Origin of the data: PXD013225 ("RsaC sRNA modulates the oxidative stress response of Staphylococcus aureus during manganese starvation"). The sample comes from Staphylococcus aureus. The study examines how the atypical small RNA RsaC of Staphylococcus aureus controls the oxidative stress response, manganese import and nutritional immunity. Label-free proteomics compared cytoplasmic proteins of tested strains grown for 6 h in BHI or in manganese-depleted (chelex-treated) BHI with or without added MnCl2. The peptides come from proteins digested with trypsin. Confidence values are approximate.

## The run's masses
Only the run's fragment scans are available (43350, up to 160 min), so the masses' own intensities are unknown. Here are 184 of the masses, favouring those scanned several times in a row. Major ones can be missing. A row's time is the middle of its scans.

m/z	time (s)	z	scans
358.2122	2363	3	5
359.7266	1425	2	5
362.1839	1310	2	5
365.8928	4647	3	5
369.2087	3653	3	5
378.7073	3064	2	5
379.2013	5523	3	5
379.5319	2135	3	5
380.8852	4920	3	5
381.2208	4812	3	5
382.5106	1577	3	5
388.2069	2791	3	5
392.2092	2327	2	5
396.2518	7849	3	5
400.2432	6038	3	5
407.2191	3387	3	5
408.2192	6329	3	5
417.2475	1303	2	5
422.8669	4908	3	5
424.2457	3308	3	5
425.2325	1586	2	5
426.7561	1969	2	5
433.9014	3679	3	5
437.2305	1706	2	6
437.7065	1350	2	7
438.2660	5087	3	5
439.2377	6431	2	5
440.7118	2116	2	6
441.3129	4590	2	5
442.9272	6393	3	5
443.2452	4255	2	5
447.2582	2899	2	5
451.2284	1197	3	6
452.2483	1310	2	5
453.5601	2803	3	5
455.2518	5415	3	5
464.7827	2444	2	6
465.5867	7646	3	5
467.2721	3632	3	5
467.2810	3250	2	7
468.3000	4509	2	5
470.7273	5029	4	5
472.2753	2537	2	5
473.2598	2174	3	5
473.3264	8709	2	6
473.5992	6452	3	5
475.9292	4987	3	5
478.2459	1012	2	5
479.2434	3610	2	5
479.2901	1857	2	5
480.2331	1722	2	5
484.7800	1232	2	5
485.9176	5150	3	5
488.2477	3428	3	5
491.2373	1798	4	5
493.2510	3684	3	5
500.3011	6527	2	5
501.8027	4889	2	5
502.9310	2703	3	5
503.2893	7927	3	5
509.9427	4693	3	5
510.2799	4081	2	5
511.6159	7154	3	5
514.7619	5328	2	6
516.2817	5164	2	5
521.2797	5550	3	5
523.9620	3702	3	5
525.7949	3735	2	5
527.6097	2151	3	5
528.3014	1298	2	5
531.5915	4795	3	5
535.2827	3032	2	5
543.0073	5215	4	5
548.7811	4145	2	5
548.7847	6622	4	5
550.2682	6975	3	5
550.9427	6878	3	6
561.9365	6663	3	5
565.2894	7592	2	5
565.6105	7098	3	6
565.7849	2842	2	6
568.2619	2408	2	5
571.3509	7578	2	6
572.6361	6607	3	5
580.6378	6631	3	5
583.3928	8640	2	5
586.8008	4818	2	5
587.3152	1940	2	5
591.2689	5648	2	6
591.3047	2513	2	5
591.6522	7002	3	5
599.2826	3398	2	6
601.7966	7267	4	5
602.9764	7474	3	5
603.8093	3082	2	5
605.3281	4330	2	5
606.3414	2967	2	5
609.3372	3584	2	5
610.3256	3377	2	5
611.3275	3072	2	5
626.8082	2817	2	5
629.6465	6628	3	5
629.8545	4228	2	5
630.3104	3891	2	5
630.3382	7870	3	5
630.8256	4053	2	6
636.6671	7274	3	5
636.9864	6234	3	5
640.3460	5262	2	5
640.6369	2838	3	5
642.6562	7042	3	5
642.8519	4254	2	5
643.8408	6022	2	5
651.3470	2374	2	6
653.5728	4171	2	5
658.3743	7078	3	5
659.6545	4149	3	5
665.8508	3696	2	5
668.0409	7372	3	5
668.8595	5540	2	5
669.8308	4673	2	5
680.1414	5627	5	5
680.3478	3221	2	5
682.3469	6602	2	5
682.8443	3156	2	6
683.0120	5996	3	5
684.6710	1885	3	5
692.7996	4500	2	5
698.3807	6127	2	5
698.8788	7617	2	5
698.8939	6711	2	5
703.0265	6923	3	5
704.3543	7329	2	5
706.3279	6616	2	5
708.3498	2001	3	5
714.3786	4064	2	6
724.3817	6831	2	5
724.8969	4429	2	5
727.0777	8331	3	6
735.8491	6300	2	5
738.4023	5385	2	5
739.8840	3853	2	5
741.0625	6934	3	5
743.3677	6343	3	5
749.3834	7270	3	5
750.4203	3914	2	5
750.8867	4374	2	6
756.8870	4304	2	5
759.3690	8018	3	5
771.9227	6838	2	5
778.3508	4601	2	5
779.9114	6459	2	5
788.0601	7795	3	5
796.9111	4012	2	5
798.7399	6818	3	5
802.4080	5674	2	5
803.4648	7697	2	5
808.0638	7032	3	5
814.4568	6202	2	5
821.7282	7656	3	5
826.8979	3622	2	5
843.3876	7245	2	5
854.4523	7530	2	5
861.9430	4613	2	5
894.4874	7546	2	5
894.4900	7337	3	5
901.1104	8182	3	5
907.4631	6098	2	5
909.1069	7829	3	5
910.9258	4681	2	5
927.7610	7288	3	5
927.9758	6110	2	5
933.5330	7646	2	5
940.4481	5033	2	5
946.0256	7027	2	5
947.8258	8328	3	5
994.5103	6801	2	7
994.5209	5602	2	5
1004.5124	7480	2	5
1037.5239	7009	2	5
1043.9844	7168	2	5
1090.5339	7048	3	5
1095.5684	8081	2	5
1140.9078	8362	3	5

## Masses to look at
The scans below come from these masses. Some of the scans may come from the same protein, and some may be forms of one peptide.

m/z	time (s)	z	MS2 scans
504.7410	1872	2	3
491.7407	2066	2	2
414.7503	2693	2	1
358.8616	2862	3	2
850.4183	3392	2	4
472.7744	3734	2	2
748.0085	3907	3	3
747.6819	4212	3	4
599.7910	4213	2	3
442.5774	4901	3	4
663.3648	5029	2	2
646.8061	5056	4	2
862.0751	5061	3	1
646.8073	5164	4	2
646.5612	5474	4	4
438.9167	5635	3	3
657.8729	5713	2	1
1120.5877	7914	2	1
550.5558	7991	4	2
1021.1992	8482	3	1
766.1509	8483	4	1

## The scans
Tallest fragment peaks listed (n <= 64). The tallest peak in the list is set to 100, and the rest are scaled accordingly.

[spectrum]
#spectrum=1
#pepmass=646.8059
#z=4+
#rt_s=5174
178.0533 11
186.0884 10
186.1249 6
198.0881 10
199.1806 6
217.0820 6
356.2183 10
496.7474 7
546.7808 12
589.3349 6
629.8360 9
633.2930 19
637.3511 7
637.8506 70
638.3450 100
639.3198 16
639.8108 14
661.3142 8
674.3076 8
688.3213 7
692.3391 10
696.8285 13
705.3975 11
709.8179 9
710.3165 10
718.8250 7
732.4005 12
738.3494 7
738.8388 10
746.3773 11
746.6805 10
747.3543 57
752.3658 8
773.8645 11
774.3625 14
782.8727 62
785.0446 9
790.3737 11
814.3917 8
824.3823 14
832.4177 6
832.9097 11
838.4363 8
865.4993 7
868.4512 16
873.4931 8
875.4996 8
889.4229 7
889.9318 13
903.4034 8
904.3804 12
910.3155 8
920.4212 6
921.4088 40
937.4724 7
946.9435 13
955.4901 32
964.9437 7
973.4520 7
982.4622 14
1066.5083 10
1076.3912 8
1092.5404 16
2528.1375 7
Ions assigned:
- y6, 705.3975
- y7, 868.4512
- y8, 955.4901
- y9, 1092.5404
- y9^2, 546.7808
- y11^2, 639.3198
- y12^2, 696.8285
- y13^2, 747.3543
- y14^2, 782.8727
- y15^2, 832.4177
- y16^2, 889.9318
- y17^2, 946.9435
- y18^2, 982.4622
- y20^3, 752.3658
- y21^3, 790.3737
- b7, 692.3391
- b9, 921.4088
- y8-H2O, 937.4724
- y12-NH3^2, 688.3213
- y13-H2O^2, 738.3494
- y13-NH3^2, 738.8388
- y14-H2O^2, 773.8645
- y14-NH3^2, 774.3625
- y18-H2O^2, 973.4520
- b3-H2O, 198.0881
- b9-H2O, 903.4034
- b9-NH3, 904.3804
- int. AN, 186.0884
- int. TD, 217.0820
Best match: GSANYKANN(deam)VATDANHSYTSRVDK
Estimated confidence: likely
Also possible: GSANYKAN(deam)NVATDANHSYTSRVDK - long shot
Too few site-determining ions to place the modification firmly.
Protein: UPF0478 protein SAV1739 (SAV1739, Q99TC5)

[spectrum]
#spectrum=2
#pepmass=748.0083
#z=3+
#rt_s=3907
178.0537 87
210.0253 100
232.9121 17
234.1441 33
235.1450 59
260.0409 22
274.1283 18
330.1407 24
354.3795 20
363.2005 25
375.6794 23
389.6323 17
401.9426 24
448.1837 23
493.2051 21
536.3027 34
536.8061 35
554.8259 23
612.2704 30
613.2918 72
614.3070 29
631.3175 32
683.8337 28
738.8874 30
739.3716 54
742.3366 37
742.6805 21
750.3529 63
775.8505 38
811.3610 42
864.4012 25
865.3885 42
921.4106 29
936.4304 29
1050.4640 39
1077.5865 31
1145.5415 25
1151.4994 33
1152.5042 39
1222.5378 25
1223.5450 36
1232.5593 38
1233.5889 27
Ions assigned:
- y3, 363.2005
- y5, 613.2918
- y6, 750.3529
- y6^2, 375.6794
- y7, 865.3885
- y8, 936.4304
- y10, 1152.5042
- y11, 1223.5450
- y11^2, 612.2704
- y14^2, 775.8505
- y15^2, 811.3610
- b4, 330.1407
- b5, 493.2051
- precursor-NH3^3, 742.3366
Best match: GSANYKANNVATDAN(deam)HSYTSR
Estimated confidence: toss-up
Also possible: GSANYKANN(deam)VATDANHSYTSR - long shot; GSANYKAN(deam)NVATDANHSYTSR - long shot
Too few site-determining ions to place the modification firmly.
Protein: UPF0478 protein SAV1739 (SAV1739, Q99TC5)

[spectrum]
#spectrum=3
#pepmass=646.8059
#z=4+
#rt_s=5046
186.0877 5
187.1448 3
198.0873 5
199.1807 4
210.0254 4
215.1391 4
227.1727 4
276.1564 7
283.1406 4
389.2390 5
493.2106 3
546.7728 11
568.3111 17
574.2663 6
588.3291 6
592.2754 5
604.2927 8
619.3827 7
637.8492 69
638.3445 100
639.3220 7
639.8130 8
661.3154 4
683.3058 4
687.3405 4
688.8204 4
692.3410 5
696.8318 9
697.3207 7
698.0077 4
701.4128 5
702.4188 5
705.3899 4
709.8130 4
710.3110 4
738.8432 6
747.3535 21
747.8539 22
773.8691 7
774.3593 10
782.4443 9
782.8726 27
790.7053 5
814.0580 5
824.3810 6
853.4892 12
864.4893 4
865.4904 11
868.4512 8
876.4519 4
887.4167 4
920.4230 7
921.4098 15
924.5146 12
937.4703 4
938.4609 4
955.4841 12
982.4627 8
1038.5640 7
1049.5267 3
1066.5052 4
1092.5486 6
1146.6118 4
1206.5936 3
Ions assigned:
- y6, 705.3899
- y7, 868.4512
- y8, 955.4841
- y9, 1092.5486
- y9^2, 546.7728
- y10, 1206.5936
- y11^2, 639.3220
- y12^2, 696.8318
- y13^2, 747.3535
- y14^2, 782.8726
- y18^2, 982.4627
- y19^3, 698.0077
- y22^3, 814.0580
- b5, 493.2106
- b7, 692.3410
- b9, 921.4098
- y8-H2O, 937.4703
- y8-NH3, 938.4609
- y13-NH3^2, 738.8432
- y14-H2O^2, 773.8691
- y14-NH3^2, 774.3593
- b3-H2O, 198.0873
- y13^2+i, 747.8539
Best match: GSANYKANN(deam)VATDANHSYTSRVDK
Estimated confidence: toss-up
Also possible: GSANYKAN(deam)NVATDANHSYTSRVDK - long shot
Too few site-determining ions to place the modification firmly.
Protein: UPF0478 protein SAV1739 (SAV1739, Q99TC5)

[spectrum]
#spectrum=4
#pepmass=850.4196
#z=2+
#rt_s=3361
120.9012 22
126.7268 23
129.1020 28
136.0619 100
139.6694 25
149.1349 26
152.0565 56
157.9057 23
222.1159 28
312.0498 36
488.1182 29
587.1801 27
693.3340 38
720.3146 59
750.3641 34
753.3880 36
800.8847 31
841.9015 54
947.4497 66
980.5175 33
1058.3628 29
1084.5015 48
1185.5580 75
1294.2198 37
Ions assigned:
- y6, 720.3146
- y8, 947.4497
- y9, 1084.5015
- y10, 1185.5580
- y12^2, 693.3340
- y13^2, 750.3641
- y14^2, 800.8847
- b7, 753.3880
- b9, 980.5175
- y1-H2O, 129.1020
- precursor-NH3^2, 841.9015
Best match: VTNSITHNISQNEDK
Estimated confidence: near certain
Also possible: -
Protein: UPF0478 protein SAV1739 (SAV1739, Q99TC5)

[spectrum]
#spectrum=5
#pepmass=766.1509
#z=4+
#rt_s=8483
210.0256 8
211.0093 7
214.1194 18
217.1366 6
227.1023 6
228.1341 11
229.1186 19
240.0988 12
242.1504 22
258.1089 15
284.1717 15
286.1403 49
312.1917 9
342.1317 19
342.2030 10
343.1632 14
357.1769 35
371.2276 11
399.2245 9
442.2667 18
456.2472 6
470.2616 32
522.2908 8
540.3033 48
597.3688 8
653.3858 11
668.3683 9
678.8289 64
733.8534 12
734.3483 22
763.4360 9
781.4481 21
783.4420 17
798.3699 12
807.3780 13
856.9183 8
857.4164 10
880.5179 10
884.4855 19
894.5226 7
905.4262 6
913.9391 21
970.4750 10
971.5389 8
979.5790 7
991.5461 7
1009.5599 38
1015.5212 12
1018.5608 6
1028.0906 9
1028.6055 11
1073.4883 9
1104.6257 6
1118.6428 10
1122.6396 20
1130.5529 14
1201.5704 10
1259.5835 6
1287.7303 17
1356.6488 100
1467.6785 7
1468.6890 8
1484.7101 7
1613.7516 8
Ions assigned:
- y2, 284.1717
- y5, 597.3688
- y7, 783.4420
- y8, 884.4855
- y9, 1015.5212
- y10, 1130.5529
- y11, 1259.5835
- y12, 1356.6488
- y12^2, 678.8289
- y13, 1484.7101
- y14, 1613.7516
- y14^2, 807.3780
- y15^2, 856.9183
- y16^2, 913.9391
- y17^2, 970.4750
- b3, 286.1403
- b4, 399.2245
- b5, 470.2616
- b7, 668.3683
- b8, 781.4481
- b9, 894.5226
- b10, 1009.5599
- b11, 1122.6396
- y13-NH3, 1467.6785
- y13-H2O^2, 733.8534
- y13-NH3^2, 734.3483
- y14-H2O^2, 798.3699
- y16-NH3^2, 905.4262
- b8-H2O, 763.4360
- b10-H2O, 991.5461
- b11-H2O, 1104.6257
- a4, 371.2276
- a5, 442.2667
- int. NV, 214.1194
- int. PE, 227.1023
- int. LN, 228.1341
- int. DL, 229.1186
- int. EQ-H2O, 240.0988
- int. EQ, 258.1089
- int. PTL, 312.1917
- int. PED, 342.1317
- int. LLD, 342.2030
- int. NVE, 343.1632
- int. VEQ, 357.1769
- int. DLLN, 456.2472
- int. PTLLD, 540.3033
- int. PTLLDL, 653.3858
- y15^2+i, 857.4164
- y13-NH3+i, 1468.6890
Best match: LGDLAPTLLDLLNVEQPEDMTGESLIKH
Estimated confidence: near certain
Also possible: -
Protein: 2,3-bisphosphoglycerate-independent phosphoglycerate mutase (gpmI, P64269)

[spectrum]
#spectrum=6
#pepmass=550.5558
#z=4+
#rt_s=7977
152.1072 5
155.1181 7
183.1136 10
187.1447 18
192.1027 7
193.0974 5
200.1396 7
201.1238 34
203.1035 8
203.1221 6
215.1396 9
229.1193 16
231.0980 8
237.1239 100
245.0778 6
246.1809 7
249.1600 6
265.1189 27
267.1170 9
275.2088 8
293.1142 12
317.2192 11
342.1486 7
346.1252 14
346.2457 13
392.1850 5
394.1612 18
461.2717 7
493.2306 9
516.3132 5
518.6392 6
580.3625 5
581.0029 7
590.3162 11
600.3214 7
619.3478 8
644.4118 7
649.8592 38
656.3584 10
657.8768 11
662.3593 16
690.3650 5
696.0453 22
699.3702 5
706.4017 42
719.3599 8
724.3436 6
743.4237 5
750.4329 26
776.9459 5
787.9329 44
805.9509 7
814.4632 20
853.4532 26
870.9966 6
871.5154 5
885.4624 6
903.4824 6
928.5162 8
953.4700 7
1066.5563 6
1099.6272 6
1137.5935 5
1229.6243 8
Ions assigned:
- y2, 246.1809
- y3, 317.2192
- y12^2, 657.8768
- y14^2, 750.4329
- y15^2, 814.4632
- y16^2, 870.9966
- y16^3, 581.0029
- y17^2, 928.5162
- y17^3, 619.3478
- y18^3, 662.3593
- y19^3, 696.0453
- b2, 215.1396
- b8, 885.4624
- y15-NH3^2, 805.9509
- a2, 187.1447
- int. TED, 346.1252
Best match: LTEDIQGKVDRLNSVVDAVK
Estimated confidence: very likely
Also possible: -
Protein: UPF0478 protein SAV1739 (SAV1739, Q99TC5)
Apparently also in the isolation window: TYEVMYIVRPNIEEDAKK/4 at m/z 550.28, with b2 265.1189, y2 275.2088, y3 346.2457, b3 394.1612, y4 461.2717, b4 493.2306, y5 590.3162, y6 719.3599

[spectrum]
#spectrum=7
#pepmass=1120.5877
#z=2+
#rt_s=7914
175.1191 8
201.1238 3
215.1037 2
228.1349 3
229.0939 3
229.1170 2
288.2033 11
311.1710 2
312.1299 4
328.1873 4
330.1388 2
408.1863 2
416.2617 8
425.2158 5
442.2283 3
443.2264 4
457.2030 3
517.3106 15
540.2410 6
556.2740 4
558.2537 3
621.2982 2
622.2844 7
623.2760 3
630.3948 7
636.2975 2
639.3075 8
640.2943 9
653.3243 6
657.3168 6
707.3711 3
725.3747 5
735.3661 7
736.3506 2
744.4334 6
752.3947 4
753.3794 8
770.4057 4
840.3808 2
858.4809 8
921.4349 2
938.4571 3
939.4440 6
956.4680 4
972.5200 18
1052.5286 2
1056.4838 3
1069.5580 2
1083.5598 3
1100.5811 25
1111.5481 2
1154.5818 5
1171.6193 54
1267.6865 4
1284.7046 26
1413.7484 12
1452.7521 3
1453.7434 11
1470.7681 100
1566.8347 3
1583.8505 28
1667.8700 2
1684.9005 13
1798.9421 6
Ions assigned:
- y1, 175.1191
- y2, 288.2033
- y3, 416.2617
- y4, 517.3106
- y5, 630.3948
- y6, 744.4334
- y7, 858.4809
- y8, 972.5200
- y9, 1100.5811
- y10, 1171.6193
- y11, 1284.7046
- y12, 1413.7484
- y12^2, 707.3711
- y13, 1470.7681
- y14, 1583.8505
- y15, 1684.9005
- y16, 1798.9421
- b2, 215.1037
- b3, 328.1873
- b4, 442.2283
- b5, 556.2740
- b6, 657.3168
- b7, 770.4057
- b9, 956.4680
- b10, 1069.5580
- y9-NH3, 1083.5598
- y11-NH3, 1267.6865
- y13-H2O, 1452.7521
- y13-NH3, 1453.7434
- y14-NH3, 1566.8347
- y15-NH3, 1667.8700
- b6-H2O, 639.3075
- b6-NH3, 640.2943
- b7-H2O, 752.3947
- b7-NH3, 753.3794
- b9-H2O, 938.4571
- b9-NH3, 939.4440
- b10-NH3, 1052.5286
- int. DL-CO, 201.1238
- int. LN, 228.1349
- int. NN, 229.0939
- int. DL, 229.1170
- int. NNT-H2O, 312.1299
- int. NNT, 330.1388
- int. LNNT, 443.2264
- int. DLNN, 457.2030
Best match: VDLNNTIGEIAQNNNLTQLR
Estimated confidence: near certain
Also possible: -
Protein: 2,3-bisphosphoglycerate-independent phosphoglycerate mutase (gpmI, P64269)

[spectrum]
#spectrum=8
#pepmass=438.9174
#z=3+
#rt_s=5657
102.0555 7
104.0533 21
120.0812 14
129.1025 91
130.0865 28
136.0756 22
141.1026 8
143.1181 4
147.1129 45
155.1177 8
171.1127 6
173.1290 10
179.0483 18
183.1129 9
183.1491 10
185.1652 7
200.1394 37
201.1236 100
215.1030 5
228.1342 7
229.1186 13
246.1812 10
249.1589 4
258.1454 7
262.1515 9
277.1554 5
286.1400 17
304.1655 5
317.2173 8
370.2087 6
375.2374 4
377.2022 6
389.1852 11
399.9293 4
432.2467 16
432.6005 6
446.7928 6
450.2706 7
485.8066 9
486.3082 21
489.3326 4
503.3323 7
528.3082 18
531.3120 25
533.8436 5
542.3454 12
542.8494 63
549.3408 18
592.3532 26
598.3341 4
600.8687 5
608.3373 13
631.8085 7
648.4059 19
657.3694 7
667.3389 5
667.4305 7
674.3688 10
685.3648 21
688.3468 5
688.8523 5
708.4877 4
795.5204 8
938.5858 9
Ions assigned:
- y1, 147.1129
- y2, 246.1812
- y3, 317.2173
- y4, 432.2467
- y5, 531.3120
- y11^2, 608.3373
- b2, 215.1030
- b5, 598.3341
- b6, 685.3648
- y1-H2O, 129.1025
- y1-NH3, 130.0865
- a6, 657.3694
Best match: VDRLNSVVDAVK
Estimated confidence: near certain
Also possible: -
Protein: UPF0478 protein SAV1739 (SAV1739, Q99TC5)

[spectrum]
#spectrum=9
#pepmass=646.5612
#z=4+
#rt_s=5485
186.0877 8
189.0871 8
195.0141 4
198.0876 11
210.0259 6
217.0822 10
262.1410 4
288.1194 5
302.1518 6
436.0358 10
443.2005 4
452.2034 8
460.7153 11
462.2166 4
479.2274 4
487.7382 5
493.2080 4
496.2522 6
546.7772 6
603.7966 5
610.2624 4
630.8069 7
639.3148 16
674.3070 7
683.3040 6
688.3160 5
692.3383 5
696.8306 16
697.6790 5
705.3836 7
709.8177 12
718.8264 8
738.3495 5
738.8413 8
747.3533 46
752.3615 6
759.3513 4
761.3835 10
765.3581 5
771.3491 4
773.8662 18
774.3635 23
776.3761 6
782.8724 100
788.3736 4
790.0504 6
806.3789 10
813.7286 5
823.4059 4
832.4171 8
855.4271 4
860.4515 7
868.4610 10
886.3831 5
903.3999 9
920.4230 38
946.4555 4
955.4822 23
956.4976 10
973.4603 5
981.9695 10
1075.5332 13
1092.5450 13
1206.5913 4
Ions assigned:
- y2, 262.1410
- y6, 705.3836
- y7, 868.4610
- y8, 955.4822
- y9, 1092.5450
- y9^2, 546.7772
- y10, 1206.5913
- y10^2, 603.7966
- y11^2, 639.3148
- y12^2, 696.8306
- y13^2, 747.3533
- y14^2, 782.8724
- y15^2, 832.4171
- y17^2, 946.4555
- y18^2, 981.9695
- y19^3, 697.6790
- y21^3, 790.0504
- y22^3, 813.7286
- b5, 493.2080
- b7, 692.3383
- b8, 806.3789
- b9, 920.4230
- b9^2, 460.7153
- y11-NH3^2, 630.8069
- y12-NH3^2, 688.3160
- y13-H2O^2, 738.3495
- y13-NH3^2, 738.8413
- y14-H2O^2, 773.8662
- y14-NH3^2, 774.3635
- y15-H2O^2, 823.4059
- y18-NH3^2, 973.4603
- b3-H2O, 198.0876
- b6-H2O^2, 302.1518
- b8-H2O, 788.3736
- b9-NH3, 903.3999
- b9-NH3^2, 452.2034
- int. AN, 186.0877
- int. TS, 189.0871
- int. TD, 217.0822
- int. ATD, 288.1194
Best match: GSANYKANNVATDANHSYTSRVDK
Estimated confidence: near certain
Also possible: -
Protein: UPF0478 protein SAV1739 (SAV1739, Q99TC5)

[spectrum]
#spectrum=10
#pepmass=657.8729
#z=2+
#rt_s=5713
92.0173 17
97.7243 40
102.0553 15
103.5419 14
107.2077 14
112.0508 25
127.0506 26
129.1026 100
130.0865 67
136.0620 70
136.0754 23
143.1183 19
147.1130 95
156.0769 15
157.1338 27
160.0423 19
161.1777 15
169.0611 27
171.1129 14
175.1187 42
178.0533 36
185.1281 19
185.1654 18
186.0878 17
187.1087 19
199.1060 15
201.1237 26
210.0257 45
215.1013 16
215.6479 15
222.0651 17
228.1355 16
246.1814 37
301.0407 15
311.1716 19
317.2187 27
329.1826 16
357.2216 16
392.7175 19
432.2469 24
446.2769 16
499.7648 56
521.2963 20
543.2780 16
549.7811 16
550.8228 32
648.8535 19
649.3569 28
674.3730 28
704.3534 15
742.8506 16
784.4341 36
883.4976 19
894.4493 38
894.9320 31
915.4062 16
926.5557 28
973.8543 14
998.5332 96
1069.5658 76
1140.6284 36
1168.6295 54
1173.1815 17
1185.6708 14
The same neutral mass as scan 8, in a different charge state. The peaks in common include scan 8's b2, y1, y2, y3 and y4.
Ions assigned:
- y1, 147.1130
- y2, 246.1814
- y3, 317.2187
- y4, 432.2469
- y10^2, 550.8228
- b2, 215.1013
- b7, 784.4341
- b7^2, 392.7175
- b8, 883.4976
- b9, 998.5332
- b9^2, 499.7648
- b10, 1069.5658
- b11, 1168.6295
- y1-H2O, 129.1026
- y1-NH3, 130.0865
- a2, 187.1087
- precursor-NH3^2, 649.3569
Best match: VDRLNSVVDAVK
Estimated confidence: near certain
Also possible: -
Protein: UPF0478 protein SAV1739 (SAV1739, Q99TC5)

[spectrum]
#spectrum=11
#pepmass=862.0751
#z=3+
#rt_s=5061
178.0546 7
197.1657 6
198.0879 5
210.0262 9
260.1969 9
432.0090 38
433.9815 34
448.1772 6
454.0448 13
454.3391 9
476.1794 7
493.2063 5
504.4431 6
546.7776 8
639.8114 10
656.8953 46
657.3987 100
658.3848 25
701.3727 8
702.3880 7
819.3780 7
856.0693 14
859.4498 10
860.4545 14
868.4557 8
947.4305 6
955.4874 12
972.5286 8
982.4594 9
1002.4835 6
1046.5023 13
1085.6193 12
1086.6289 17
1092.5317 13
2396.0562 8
Compared with scan 9, the neutral mass is about 0.99 Da heavier. The peaks in common include scan 9's b5, y7, y8 and y9^2. Shifted by that mass, divided by the ion's charge: scan 9's y11^2 to 639.8114, y18^2 to 982.4594.
Ions assigned:
- y7, 868.4557
- y8, 955.4874
- y9^2, 546.7776
- y11^2, 639.8114
- y18^2, 982.4594
- y19^2, 1046.5023
- b5, 493.2063
- b3-H2O, 198.0879
- b5-NH3, 476.1794
- precursor-H2O^3, 856.0693
Best match: GSANYKANNVATDAN(deam)HSYTSRVDK
Estimated confidence: very likely
Also possible: -
Protein: UPF0478 protein SAV1739 (SAV1739, Q99TC5)

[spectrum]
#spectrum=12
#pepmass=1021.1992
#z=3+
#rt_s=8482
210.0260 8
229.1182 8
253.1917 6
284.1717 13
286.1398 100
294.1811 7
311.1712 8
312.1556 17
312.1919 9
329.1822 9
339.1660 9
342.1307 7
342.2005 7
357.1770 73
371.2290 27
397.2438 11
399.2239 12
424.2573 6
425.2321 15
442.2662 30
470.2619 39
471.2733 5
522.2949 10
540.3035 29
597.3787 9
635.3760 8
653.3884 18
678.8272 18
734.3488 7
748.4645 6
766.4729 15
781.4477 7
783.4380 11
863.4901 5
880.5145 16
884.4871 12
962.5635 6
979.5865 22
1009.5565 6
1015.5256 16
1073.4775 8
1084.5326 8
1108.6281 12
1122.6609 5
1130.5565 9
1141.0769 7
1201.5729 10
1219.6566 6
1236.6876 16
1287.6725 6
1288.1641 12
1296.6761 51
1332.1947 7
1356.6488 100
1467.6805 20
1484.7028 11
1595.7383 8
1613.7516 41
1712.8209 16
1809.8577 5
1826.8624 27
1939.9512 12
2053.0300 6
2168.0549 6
The same neutral mass as scan 5, at another charge and at about the same time. The peaks in common include scan 5's y7, y8, y9, y10, y12, y12^2, y13 and y14.
Ions assigned:
- y2, 284.1717
- y5, 597.3787
- y7, 783.4380
- y8, 884.4871
- y9, 1015.5256
- y10, 1130.5565
- y12, 1356.6488
- y12^2, 678.8272
- y13, 1484.7028
- y14, 1613.7516
- y15, 1712.8209
- y16, 1826.8624
- y17, 1939.9512
- y18, 2053.0300
- y19, 2168.0549
- y19^2, 1084.5326
- y20^2, 1141.0769
- y23^2, 1296.6761
- y24^2, 1332.1947
- b3, 286.1398
- b4, 399.2239
- b5, 470.2619
- b8, 781.4477
- b10, 1009.5565
- y13-NH3, 1467.6805
- y13-NH3^2, 734.3488
- y14-H2O, 1595.7383
- y23-H2O^2, 1287.6725
- y23-NH3^2, 1288.1641
- a4, 371.2290
- a5, 442.2662
- int. DL, 229.1182
- int. PTL-H2O, 294.1811
- int. PTL, 312.1919
- int. VEQ-H2O, 339.1660
- int. PED, 342.1307
- int. LLD, 342.2005
- int. VEQ, 357.1770
- int. PTLLD, 540.3035
- int. PTLLDL, 653.3884
Best match: LGDLAPTLLDLLNVEQPEDMTGESLIKH
Estimated confidence: near certain
Also possible: -
Protein: 2,3-bisphosphoglycerate-independent phosphoglycerate mutase (gpmI, P64269)

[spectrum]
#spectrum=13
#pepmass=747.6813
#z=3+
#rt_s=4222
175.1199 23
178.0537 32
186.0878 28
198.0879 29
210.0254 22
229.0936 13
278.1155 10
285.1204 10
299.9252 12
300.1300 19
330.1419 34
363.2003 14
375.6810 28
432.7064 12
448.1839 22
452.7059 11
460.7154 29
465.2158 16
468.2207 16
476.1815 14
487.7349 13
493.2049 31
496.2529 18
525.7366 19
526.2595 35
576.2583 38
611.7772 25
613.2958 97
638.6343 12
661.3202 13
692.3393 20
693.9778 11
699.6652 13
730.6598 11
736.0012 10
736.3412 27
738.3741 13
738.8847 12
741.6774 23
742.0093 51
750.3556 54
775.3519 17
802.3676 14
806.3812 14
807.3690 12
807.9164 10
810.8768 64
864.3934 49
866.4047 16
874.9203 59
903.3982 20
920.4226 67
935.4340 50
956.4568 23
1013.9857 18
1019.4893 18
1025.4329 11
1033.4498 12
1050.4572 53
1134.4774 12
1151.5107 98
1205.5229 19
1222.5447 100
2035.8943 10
Compared with scan 9, this peptide measures about 342.19 Da lighter. The peaks in common include scan 9's b5, b7, b8, b9 and b9^2. Moved by the same mass, divided by the ion's charge: that scan's y7 to 526.2595 (y4 here), y8 to 613.2958 (y5 here), y9 to 750.3556 (y6 here), y9^2 to 375.6810 (y6^2 here), y10 to 864.3934 (y7 here).
Ions assigned:
- y1, 175.1199
- y3, 363.2003
- y4, 526.2595
- y5, 613.2958
- y6, 750.3556
- y6^2, 375.6810
- y7, 864.3934
- y7^2, 432.7064
- y8, 935.4340
- y8^2, 468.2207
- y9, 1050.4572
- y9^2, 525.7366
- y10, 1151.5107
- y10^2, 576.2583
- y11, 1222.5447
- y11^2, 611.7772
- y12^2, 661.3202
- y14^2, 775.3519
- y15^2, 810.8768
- y16^2, 874.9203
- y17^2, 956.4568
- y19^3, 699.6652
- b4, 330.1419
- b5, 493.2049
- b7, 692.3393
- b8, 806.3812
- b9, 920.4226
- b9^2, 460.7154
- b10, 1019.4893
- y10-NH3, 1134.4774
- y11-NH3, 1205.5229
- y15-NH3^2, 802.3676
- y16-NH3^2, 866.4047
- b3-H2O, 198.0879
- b5-NH3, 476.1815
- b9-NH3, 903.3982
- precursor-H2O^3, 741.6774
- precursor-NH3^3, 742.0093
- int. AN, 186.0878
- int. NN, 229.0936
- int. NY, 278.1155
- int. ANN, 300.1300
Best match: GSANYKANNVATDANHSYTSR
Estimated confidence: near certain
Also possible: -
Protein: UPF0478 protein SAV1739 (SAV1739, Q99TC5)

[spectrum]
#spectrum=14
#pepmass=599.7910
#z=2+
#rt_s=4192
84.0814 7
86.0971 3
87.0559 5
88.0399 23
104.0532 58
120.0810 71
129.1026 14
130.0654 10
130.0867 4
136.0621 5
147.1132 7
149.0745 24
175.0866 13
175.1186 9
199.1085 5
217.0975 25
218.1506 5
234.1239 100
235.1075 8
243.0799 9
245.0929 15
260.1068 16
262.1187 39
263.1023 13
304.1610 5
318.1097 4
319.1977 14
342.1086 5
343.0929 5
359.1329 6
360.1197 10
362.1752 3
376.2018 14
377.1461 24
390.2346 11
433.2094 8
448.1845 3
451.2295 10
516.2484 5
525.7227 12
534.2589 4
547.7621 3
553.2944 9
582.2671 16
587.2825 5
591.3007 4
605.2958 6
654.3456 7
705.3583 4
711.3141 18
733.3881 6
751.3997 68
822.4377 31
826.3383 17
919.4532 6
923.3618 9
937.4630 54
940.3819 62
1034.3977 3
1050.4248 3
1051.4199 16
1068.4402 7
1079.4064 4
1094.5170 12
Ions assigned:
- y1, 147.1132
- y2, 218.1506
- y3, 319.1977
- y4, 390.2346
- y5, 553.2944
- y6, 654.3456
- y7, 751.3997
- y7^2, 376.2018
- y8, 822.4377
- y9, 937.4630
- b2, 262.1187
- b3, 377.1461
- b4, 448.1845
- y1-H2O, 129.1026
- y1-NH3, 130.0867
- y7-H2O, 733.3881
- y9-H2O, 919.4532
- y10-NH3^2, 534.2589
- b2-NH3, 245.0929
- b3-H2O, 359.1329
- b3-NH3, 360.1197
- a1, 87.0559
- a2, 234.1239
- int. PT, 199.1085
- int. YA, 235.1075
- int. FD, 263.1023
- int. APTY, 433.2094
- int. PTYATA, 605.2958
- Imm-K-NH3, 84.0814
- Imm-D, 88.0399
- Imm-F, 120.0810
Best match: NFDAPTYATAK
Estimated confidence: near certain
Also possible: -
Protein: 2,3-bisphosphoglycerate-independent phosphoglycerate mutase (gpmI, P64269)
Apparently also in the isolation window: MQNDEMFER/2 at m/z 600.25, with y1 175.1186, b2 260.1068, y2 304.1610, y3 451.2295, y4 582.2671, y5 711.3141, y6 826.3383, y7 940.3819, y8 1068.4402

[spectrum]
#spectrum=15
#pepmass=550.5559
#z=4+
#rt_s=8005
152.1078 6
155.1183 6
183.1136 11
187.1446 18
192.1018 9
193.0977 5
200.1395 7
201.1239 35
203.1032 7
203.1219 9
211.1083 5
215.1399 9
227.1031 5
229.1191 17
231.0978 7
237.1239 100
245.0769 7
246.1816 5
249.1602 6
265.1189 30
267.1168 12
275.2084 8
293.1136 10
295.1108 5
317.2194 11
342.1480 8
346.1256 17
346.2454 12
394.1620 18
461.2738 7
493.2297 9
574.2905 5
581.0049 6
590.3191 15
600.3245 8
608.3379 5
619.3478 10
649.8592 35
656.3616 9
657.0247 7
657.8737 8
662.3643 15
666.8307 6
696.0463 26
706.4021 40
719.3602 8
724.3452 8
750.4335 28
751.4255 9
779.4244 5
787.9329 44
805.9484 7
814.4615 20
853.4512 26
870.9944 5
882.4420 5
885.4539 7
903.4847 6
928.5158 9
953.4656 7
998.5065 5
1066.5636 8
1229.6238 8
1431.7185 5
The same precursor as scan 6 and at about the same time. Recurring here: scan 6's y14^2, y15^2, y16^2, y16^3, y17^2, y17^3, y18^3 and y19^3.
Ions assigned:
- y2, 246.1816
- y3, 317.2194
- y11^2, 608.3379
- y12^2, 657.8737
- y14^2, 750.4335
- y15^2, 814.4615
- y16^2, 870.9944
- y16^3, 581.0049
- y17^2, 928.5158
- y17^3, 619.3478
- y18^3, 662.3643
- y19^3, 696.0463
- b2, 215.1399
- y15-NH3^2, 805.9484
- a2, 187.1446
- int. TED, 346.1256
Best match: LTEDIQGKVDRLNSVVDAVK
Estimated confidence: near certain
Also possible: -
Protein: UPF0478 protein SAV1739 (SAV1739, Q99TC5)
Apparently also in the isolation window: TYEVMYIVRPNIEEDAKK/4 at m/z 550.28, with b2 265.1189, y2 275.2084, y3 346.2454, b3 394.1620, y4 461.2738, b4 493.2297, y5 590.3191, y6 719.3602

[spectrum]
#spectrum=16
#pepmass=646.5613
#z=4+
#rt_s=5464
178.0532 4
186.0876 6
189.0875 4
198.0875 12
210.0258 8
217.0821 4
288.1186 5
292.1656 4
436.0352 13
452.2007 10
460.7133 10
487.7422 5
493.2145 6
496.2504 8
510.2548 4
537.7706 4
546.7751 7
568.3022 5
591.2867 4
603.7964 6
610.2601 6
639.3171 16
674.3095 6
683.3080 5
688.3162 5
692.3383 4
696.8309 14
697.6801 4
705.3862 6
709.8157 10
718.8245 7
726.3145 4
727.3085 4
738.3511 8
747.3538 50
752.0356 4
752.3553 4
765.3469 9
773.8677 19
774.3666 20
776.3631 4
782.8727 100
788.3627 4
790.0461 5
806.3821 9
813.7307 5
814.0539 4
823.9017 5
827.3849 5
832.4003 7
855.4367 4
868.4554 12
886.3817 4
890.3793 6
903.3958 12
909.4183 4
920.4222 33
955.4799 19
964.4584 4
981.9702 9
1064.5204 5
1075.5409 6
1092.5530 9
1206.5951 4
The same precursor as scan 9 and at about the same time. Shared peaks include scan 9's y12^2, y13^2, y14^2, y15^2, y18^2, y19^3, y21^3 and y22^3.
Ions assigned:
- y6, 705.3862
- y7, 868.4554
- y8, 955.4799
- y9, 1092.5530
- y9^2, 546.7751
- y10, 1206.5951
- y10^2, 603.7964
- y11^2, 639.3171
- y12^2, 696.8309
- y13^2, 747.3538
- y14^2, 782.8727
- y15^2, 832.4003
- y18^2, 981.9702
- y19^3, 697.6801
- y20^3, 752.0356
- y21^3, 790.0461
- y22^3, 813.7307
- b7, 692.3383
- b8, 806.3821
- b9, 920.4222
- b9^2, 460.7133
- b10^2, 510.2548
- y9-H2O^2, 537.7706
- y12-NH3^2, 688.3162
- y13-H2O^2, 738.3511
- y14-H2O^2, 773.8677
- y14-NH3^2, 774.3666
- y15-NH3^2, 823.9017
- b3-H2O, 198.0875
- b8-H2O, 788.3627
- b9-NH3, 903.3958
- b9-NH3^2, 452.2007
- int. AN, 186.0876
- int. TS, 189.0875
- int. TD, 217.0821
- int. ATD, 288.1186
- int. YK, 292.1656
Best match: GSANYKANNVATDANHSYTSRVDK
Estimated confidence: near certain
Also possible: -
Protein: UPF0478 protein SAV1739 (SAV1739, Q99TC5)

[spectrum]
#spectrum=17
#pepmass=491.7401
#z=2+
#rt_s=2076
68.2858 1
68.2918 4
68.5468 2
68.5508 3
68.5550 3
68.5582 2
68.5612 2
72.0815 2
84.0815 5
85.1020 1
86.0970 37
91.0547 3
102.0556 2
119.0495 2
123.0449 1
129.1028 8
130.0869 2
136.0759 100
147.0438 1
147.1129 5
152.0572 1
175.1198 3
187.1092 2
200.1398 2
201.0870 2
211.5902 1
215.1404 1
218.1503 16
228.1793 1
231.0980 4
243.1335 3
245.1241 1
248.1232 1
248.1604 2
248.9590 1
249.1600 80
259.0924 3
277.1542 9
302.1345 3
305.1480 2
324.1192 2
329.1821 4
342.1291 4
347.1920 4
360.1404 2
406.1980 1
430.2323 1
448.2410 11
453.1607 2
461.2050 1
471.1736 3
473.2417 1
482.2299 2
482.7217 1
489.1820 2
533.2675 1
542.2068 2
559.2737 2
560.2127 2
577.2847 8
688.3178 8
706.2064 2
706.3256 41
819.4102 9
Ions assigned:
- y1, 147.1129
- y2, 218.1503
- y3, 347.1920
- y4, 448.2410
- y5, 577.2847
- y6, 706.3256
- y7, 819.4102
- b2, 277.1542
- b3, 406.1980
- y1-H2O, 129.1028
- y1-NH3, 130.0869
- y2-H2O, 200.1398
- y3-H2O, 329.1821
- y4-H2O, 430.2323
- y5-H2O, 559.2737
- y6-H2O, 688.3178
- a2, 249.1600
- int. EA, 201.0870
- int. IE-CO, 215.1404
- int. ET, 231.0980
- int. IE, 243.1335
- int. EE, 259.0924
- int. TEA, 302.1345
- int. EET-H2O, 342.1291
- int. EET, 360.1404
- int. EETE, 489.1820
- Imm-K-NH3, 84.0815
- Imm-L/I, 86.0970
- Imm-E, 102.0556
- Imm-Y, 136.0759
Best match: YIEETEAK
Estimated confidence: near certain
Also possible: -
Protein: 2,3-bisphosphoglycerate-independent phosphoglycerate mutase (gpmI, P64269)

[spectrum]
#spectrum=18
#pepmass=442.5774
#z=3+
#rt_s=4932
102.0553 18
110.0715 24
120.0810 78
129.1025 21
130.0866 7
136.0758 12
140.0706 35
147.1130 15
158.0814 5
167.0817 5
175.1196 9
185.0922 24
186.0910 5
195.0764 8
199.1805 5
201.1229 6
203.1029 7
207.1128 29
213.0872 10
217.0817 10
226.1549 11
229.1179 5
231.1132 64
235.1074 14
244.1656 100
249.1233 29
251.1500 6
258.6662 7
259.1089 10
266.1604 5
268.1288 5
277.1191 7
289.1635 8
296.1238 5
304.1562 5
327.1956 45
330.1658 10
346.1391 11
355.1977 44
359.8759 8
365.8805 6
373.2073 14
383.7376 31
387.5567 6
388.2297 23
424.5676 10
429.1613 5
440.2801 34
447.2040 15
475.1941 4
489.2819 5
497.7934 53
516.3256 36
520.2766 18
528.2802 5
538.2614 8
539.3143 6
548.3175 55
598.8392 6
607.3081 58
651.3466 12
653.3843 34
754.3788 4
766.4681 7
Ions assigned:
- y1, 175.1196
- y2, 289.1635
- y3, 388.2297
- y4, 516.3256
- y4^2, 258.6662
- y5, 653.3843
- y5^2, 327.1956
- y6, 766.4681
- y6^2, 383.7376
- y7^2, 440.2801
- y8^2, 497.7934
- y9^2, 548.3175
- y9^3, 365.8805
- y10^2, 598.8392
- y8-NH3^2, 489.2819
- y9-H2O^2, 539.3143
- b2-H2O, 213.0872
- b4-H2O, 429.1613
- a1, 102.0553
- a2, 203.1029
- int. TDL, 330.1658
- Imm-H, 110.0715
Best match: ETTDLLHKVNR
Estimated confidence: near certain
Also possible: -
Protein: UPF0478 protein SAV1739 (SAV1739, Q99TC5)

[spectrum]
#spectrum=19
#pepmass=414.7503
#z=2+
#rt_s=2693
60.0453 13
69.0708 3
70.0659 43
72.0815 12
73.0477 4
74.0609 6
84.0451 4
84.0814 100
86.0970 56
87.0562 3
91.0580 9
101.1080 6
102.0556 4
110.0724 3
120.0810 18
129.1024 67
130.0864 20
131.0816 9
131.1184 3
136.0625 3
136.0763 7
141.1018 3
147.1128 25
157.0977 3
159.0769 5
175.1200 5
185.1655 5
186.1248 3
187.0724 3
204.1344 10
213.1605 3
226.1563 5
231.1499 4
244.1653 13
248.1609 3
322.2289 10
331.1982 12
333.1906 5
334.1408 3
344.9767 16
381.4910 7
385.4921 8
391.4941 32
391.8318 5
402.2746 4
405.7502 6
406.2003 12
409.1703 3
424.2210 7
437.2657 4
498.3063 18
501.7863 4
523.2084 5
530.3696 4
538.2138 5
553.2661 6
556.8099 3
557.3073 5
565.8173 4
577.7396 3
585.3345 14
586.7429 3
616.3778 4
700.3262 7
Ions assigned:
- y1, 147.1128
- y2, 244.1653
- y3, 331.1982
- b4, 498.3063
- b5, 585.3345
- y1-H2O, 129.1024
- y1-NH3, 130.0864
- y2-H2O, 226.1563
- precursor-H2O^2, 405.7502
- Imm-S, 60.0453
- Imm-P, 70.0659
- Imm-K-NH3, 84.0814
- Imm-L/I, 86.0970
- Imm-K, 101.1080
Best match: RLIDSPK
Estimated confidence: likely
Also possible: -
Protein: 2,3-bisphosphoglycerate-independent phosphoglycerate mutase (gpmI, P64269), if the peptide is right

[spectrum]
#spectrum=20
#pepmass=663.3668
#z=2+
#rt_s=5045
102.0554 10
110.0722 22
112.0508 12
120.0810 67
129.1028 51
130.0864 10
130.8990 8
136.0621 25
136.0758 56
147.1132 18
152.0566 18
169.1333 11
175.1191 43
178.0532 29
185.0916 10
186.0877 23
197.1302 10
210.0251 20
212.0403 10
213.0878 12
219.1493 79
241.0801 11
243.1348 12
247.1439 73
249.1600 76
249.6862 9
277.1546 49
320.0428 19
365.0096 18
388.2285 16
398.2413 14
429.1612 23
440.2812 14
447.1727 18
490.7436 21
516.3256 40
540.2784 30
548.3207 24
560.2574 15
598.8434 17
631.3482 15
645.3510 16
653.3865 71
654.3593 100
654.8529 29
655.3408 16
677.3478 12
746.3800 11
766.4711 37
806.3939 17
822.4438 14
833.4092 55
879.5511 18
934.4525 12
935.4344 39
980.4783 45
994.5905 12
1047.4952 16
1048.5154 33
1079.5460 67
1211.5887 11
The same neutral mass as scan 18, in a different charge state, but 2 min later. Shared peaks include that scan's y1, y3, y4, y5, y6, y7^2, y9^2 and y10^2.
Ions assigned:
- y1, 175.1191
- y3, 388.2285
- y4, 516.3256
- y5, 653.3865
- y6, 766.4711
- y7, 879.5511
- y7^2, 440.2812
- y8, 994.5905
- y9^2, 548.3207
- y10^2, 598.8434
- b4, 447.1727
- b5, 560.2574
- b2-H2O, 213.0878
- b4-H2O, 429.1612
- a1, 102.0554
- precursor-H2O^2, 654.3593
- precursor-NH3^2, 654.8529
- Imm-H, 110.0722
Best match: ETTDLLHKVNR
Estimated confidence: very likely
Also possible: -
Protein: UPF0478 protein SAV1739 (SAV1739, Q99TC5)

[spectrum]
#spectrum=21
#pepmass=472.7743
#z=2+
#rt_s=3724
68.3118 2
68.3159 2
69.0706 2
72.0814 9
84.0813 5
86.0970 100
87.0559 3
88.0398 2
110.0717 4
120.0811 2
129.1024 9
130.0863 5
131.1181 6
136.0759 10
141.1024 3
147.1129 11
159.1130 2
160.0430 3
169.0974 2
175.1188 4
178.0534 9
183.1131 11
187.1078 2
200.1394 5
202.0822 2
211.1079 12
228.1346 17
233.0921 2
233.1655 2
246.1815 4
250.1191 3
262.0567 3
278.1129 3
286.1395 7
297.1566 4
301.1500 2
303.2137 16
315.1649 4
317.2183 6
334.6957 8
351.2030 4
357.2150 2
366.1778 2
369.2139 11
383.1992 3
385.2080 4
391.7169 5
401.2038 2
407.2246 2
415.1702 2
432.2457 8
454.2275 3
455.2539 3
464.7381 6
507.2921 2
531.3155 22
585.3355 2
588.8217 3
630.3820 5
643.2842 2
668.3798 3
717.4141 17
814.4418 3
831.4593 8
Compared with scan 8, the neutral mass is about 370.20 Da lighter. The peaks in common include scan 8's y1, y2, y3, y4 and y5. Moved by the same mass: scan 8's b5 to 228.1346 (b2 here), b6 to 315.1649 (b3 here).
Ions assigned:
- y1, 147.1129
- y2, 246.1815
- y3, 317.2183
- y4, 432.2457
- y5, 531.3155
- y6, 630.3820
- y7, 717.4141
- y8, 831.4593
- b2, 228.1346
- b3, 315.1649
- y1-H2O, 129.1024
- y1-NH3, 130.0863
- y8-H2O^2, 407.2246
- b2-NH3, 211.1079
- b3-H2O, 297.1566
- a2, 200.1394
- int. SV-CO, 159.1130
- int. SV-H2O, 169.0974
- int. SV, 187.1078
- int. NS, 202.0822
- int. VDA, 286.1395
- int. NSV, 301.1500
- int. VVDA, 385.2080
- int. SVVD, 401.2038
- Imm-V, 72.0814
- Imm-K-NH3, 84.0813
- Imm-L/I, 86.0970
- Imm-N, 87.0559
- Imm-D, 88.0398
Best match: LNSVVDAVK
Estimated confidence: near certain
Also possible: -
Protein: UPF0478 protein SAV1739 (SAV1739, Q99TC5)

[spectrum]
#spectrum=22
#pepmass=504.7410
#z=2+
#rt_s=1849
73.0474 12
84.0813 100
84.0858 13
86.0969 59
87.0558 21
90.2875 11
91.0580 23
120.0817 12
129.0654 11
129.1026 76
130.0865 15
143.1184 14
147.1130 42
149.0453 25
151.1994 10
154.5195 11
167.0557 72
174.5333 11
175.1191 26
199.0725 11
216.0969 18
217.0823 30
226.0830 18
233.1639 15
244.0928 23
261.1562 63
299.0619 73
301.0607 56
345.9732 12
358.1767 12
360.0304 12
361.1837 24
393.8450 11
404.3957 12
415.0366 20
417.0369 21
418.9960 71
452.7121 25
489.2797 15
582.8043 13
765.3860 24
Ions assigned:
- y1, 175.1191
- y3, 361.1837
- y4, 489.2797
- y6, 765.3860
- b2, 244.0928
- b2-H2O, 226.0830
- a1, 87.0558
- a2, 216.0969
- Imm-K-NH3, 84.0813
- Imm-F, 120.0817
Best match: NEEFKGER
Estimated confidence: very likely
Also possible: -
Protein: 2,3-bisphosphoglycerate-independent phosphoglycerate mutase (gpmI, P64269)

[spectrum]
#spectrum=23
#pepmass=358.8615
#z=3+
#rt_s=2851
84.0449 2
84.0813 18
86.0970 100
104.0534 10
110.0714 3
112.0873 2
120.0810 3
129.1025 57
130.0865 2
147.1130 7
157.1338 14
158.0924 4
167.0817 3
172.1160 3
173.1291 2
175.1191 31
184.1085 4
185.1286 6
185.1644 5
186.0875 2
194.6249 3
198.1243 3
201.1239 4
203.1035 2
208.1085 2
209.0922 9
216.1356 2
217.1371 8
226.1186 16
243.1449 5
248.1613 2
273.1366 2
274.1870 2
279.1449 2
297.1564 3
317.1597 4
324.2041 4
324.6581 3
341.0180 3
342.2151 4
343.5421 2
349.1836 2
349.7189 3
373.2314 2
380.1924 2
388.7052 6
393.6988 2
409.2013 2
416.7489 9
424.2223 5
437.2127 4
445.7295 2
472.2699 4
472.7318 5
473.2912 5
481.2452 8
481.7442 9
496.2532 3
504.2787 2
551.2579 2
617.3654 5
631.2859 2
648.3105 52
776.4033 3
Ions assigned:
- y1, 175.1191
- y3, 437.2127
- y4, 551.2579
- y5, 648.3105
- y5^2, 324.6581
- y6, 776.4033
- y6^2, 388.7052
- y7^2, 445.7295
- y8^2, 481.2452
- b2, 185.1286
- y1-NH3, 158.0924
- y5-NH3, 631.2859
- y6-NH3^2, 380.1924
- y8-NH3^2, 472.7318
- a2, 157.1338
- int. AN, 186.0875
- int. NK, 243.1449
- Imm-K-NH3, 84.0813
- Imm-L/I, 86.0970
- Imm-R-NH3, 112.0873
- Imm-F, 120.0810
- y8^2+i, 481.7442
Best match: LANKPNFDR
Estimated confidence: near certain
Also possible: -
Protein: 2,3-bisphosphoglycerate-independent phosphoglycerate mutase (gpmI, P64269)

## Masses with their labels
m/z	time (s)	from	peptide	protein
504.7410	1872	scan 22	NEEFKGER	gpmI
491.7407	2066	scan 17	YIEETEAK	gpmI
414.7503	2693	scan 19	RLIDSPK (uncertain)	gpmI, if the peptide is right
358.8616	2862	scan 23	LANKPNFDR	gpmI
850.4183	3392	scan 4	VTNSITHNISQNEDK	SAV1739
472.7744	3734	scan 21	LNSVVDAVK	SAV1739
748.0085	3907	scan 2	GSANYKANNVATDAN(deam)HSYTSR (site uncertain)	SAV1739
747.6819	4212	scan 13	GSANYKANNVATDANHSYTSR	SAV1739
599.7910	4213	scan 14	NFDAPTYATAK	gpmI
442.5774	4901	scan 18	ETTDLLHKVNR	SAV1739
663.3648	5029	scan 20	ETTDLLHKVNR	SAV1739
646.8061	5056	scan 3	GSANYKANN(deam)VATDANHSYTSRVDK (site uncertain)	SAV1739
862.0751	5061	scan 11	GSANYKANNVATDAN(deam)HSYTSRVDK	SAV1739
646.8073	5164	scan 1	GSANYKANN(deam)VATDANHSYTSRVDK (site uncertain)	SAV1739
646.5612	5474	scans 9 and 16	GSANYKANNVATDANHSYTSRVDK	SAV1739
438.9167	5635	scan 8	VDRLNSVVDAVK	SAV1739
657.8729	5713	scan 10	VDRLNSVVDAVK	SAV1739
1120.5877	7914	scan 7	VDLNNTIGEIAQNNNLTQLR	gpmI
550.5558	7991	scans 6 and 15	LTEDIQGKVDRLNSVVDAVK	SAV1739
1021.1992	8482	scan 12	LGDLAPTLLDLLNVEQPEDMTGESLIKH	gpmI
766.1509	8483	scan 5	LGDLAPTLLDLLNVEQPEDMTGESLIKH	gpmI

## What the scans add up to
- Scans 1, 2, 3, 4, 6, 8, 9, 10, 11, 13, 15, 16, 18, 20 and 21: 7 peptides of UPF0478 protein SAV1739 (SAV1739, Q99TC5). These scans cover residues 54-84, 100-114 and 140-163 of its 163 residues.
- Scans 5, 7, 12, 14, 17, 22 and 23: 6 peptides of 2,3-bisphosphoglycerate-independent phosphoglycerate mutase (gpmI, P64269). These scans cover residues 27-35, 163-170, 207-217, 305-324, 343-350 and 478-505 of its 505 residues. Scan 19 may belong here too.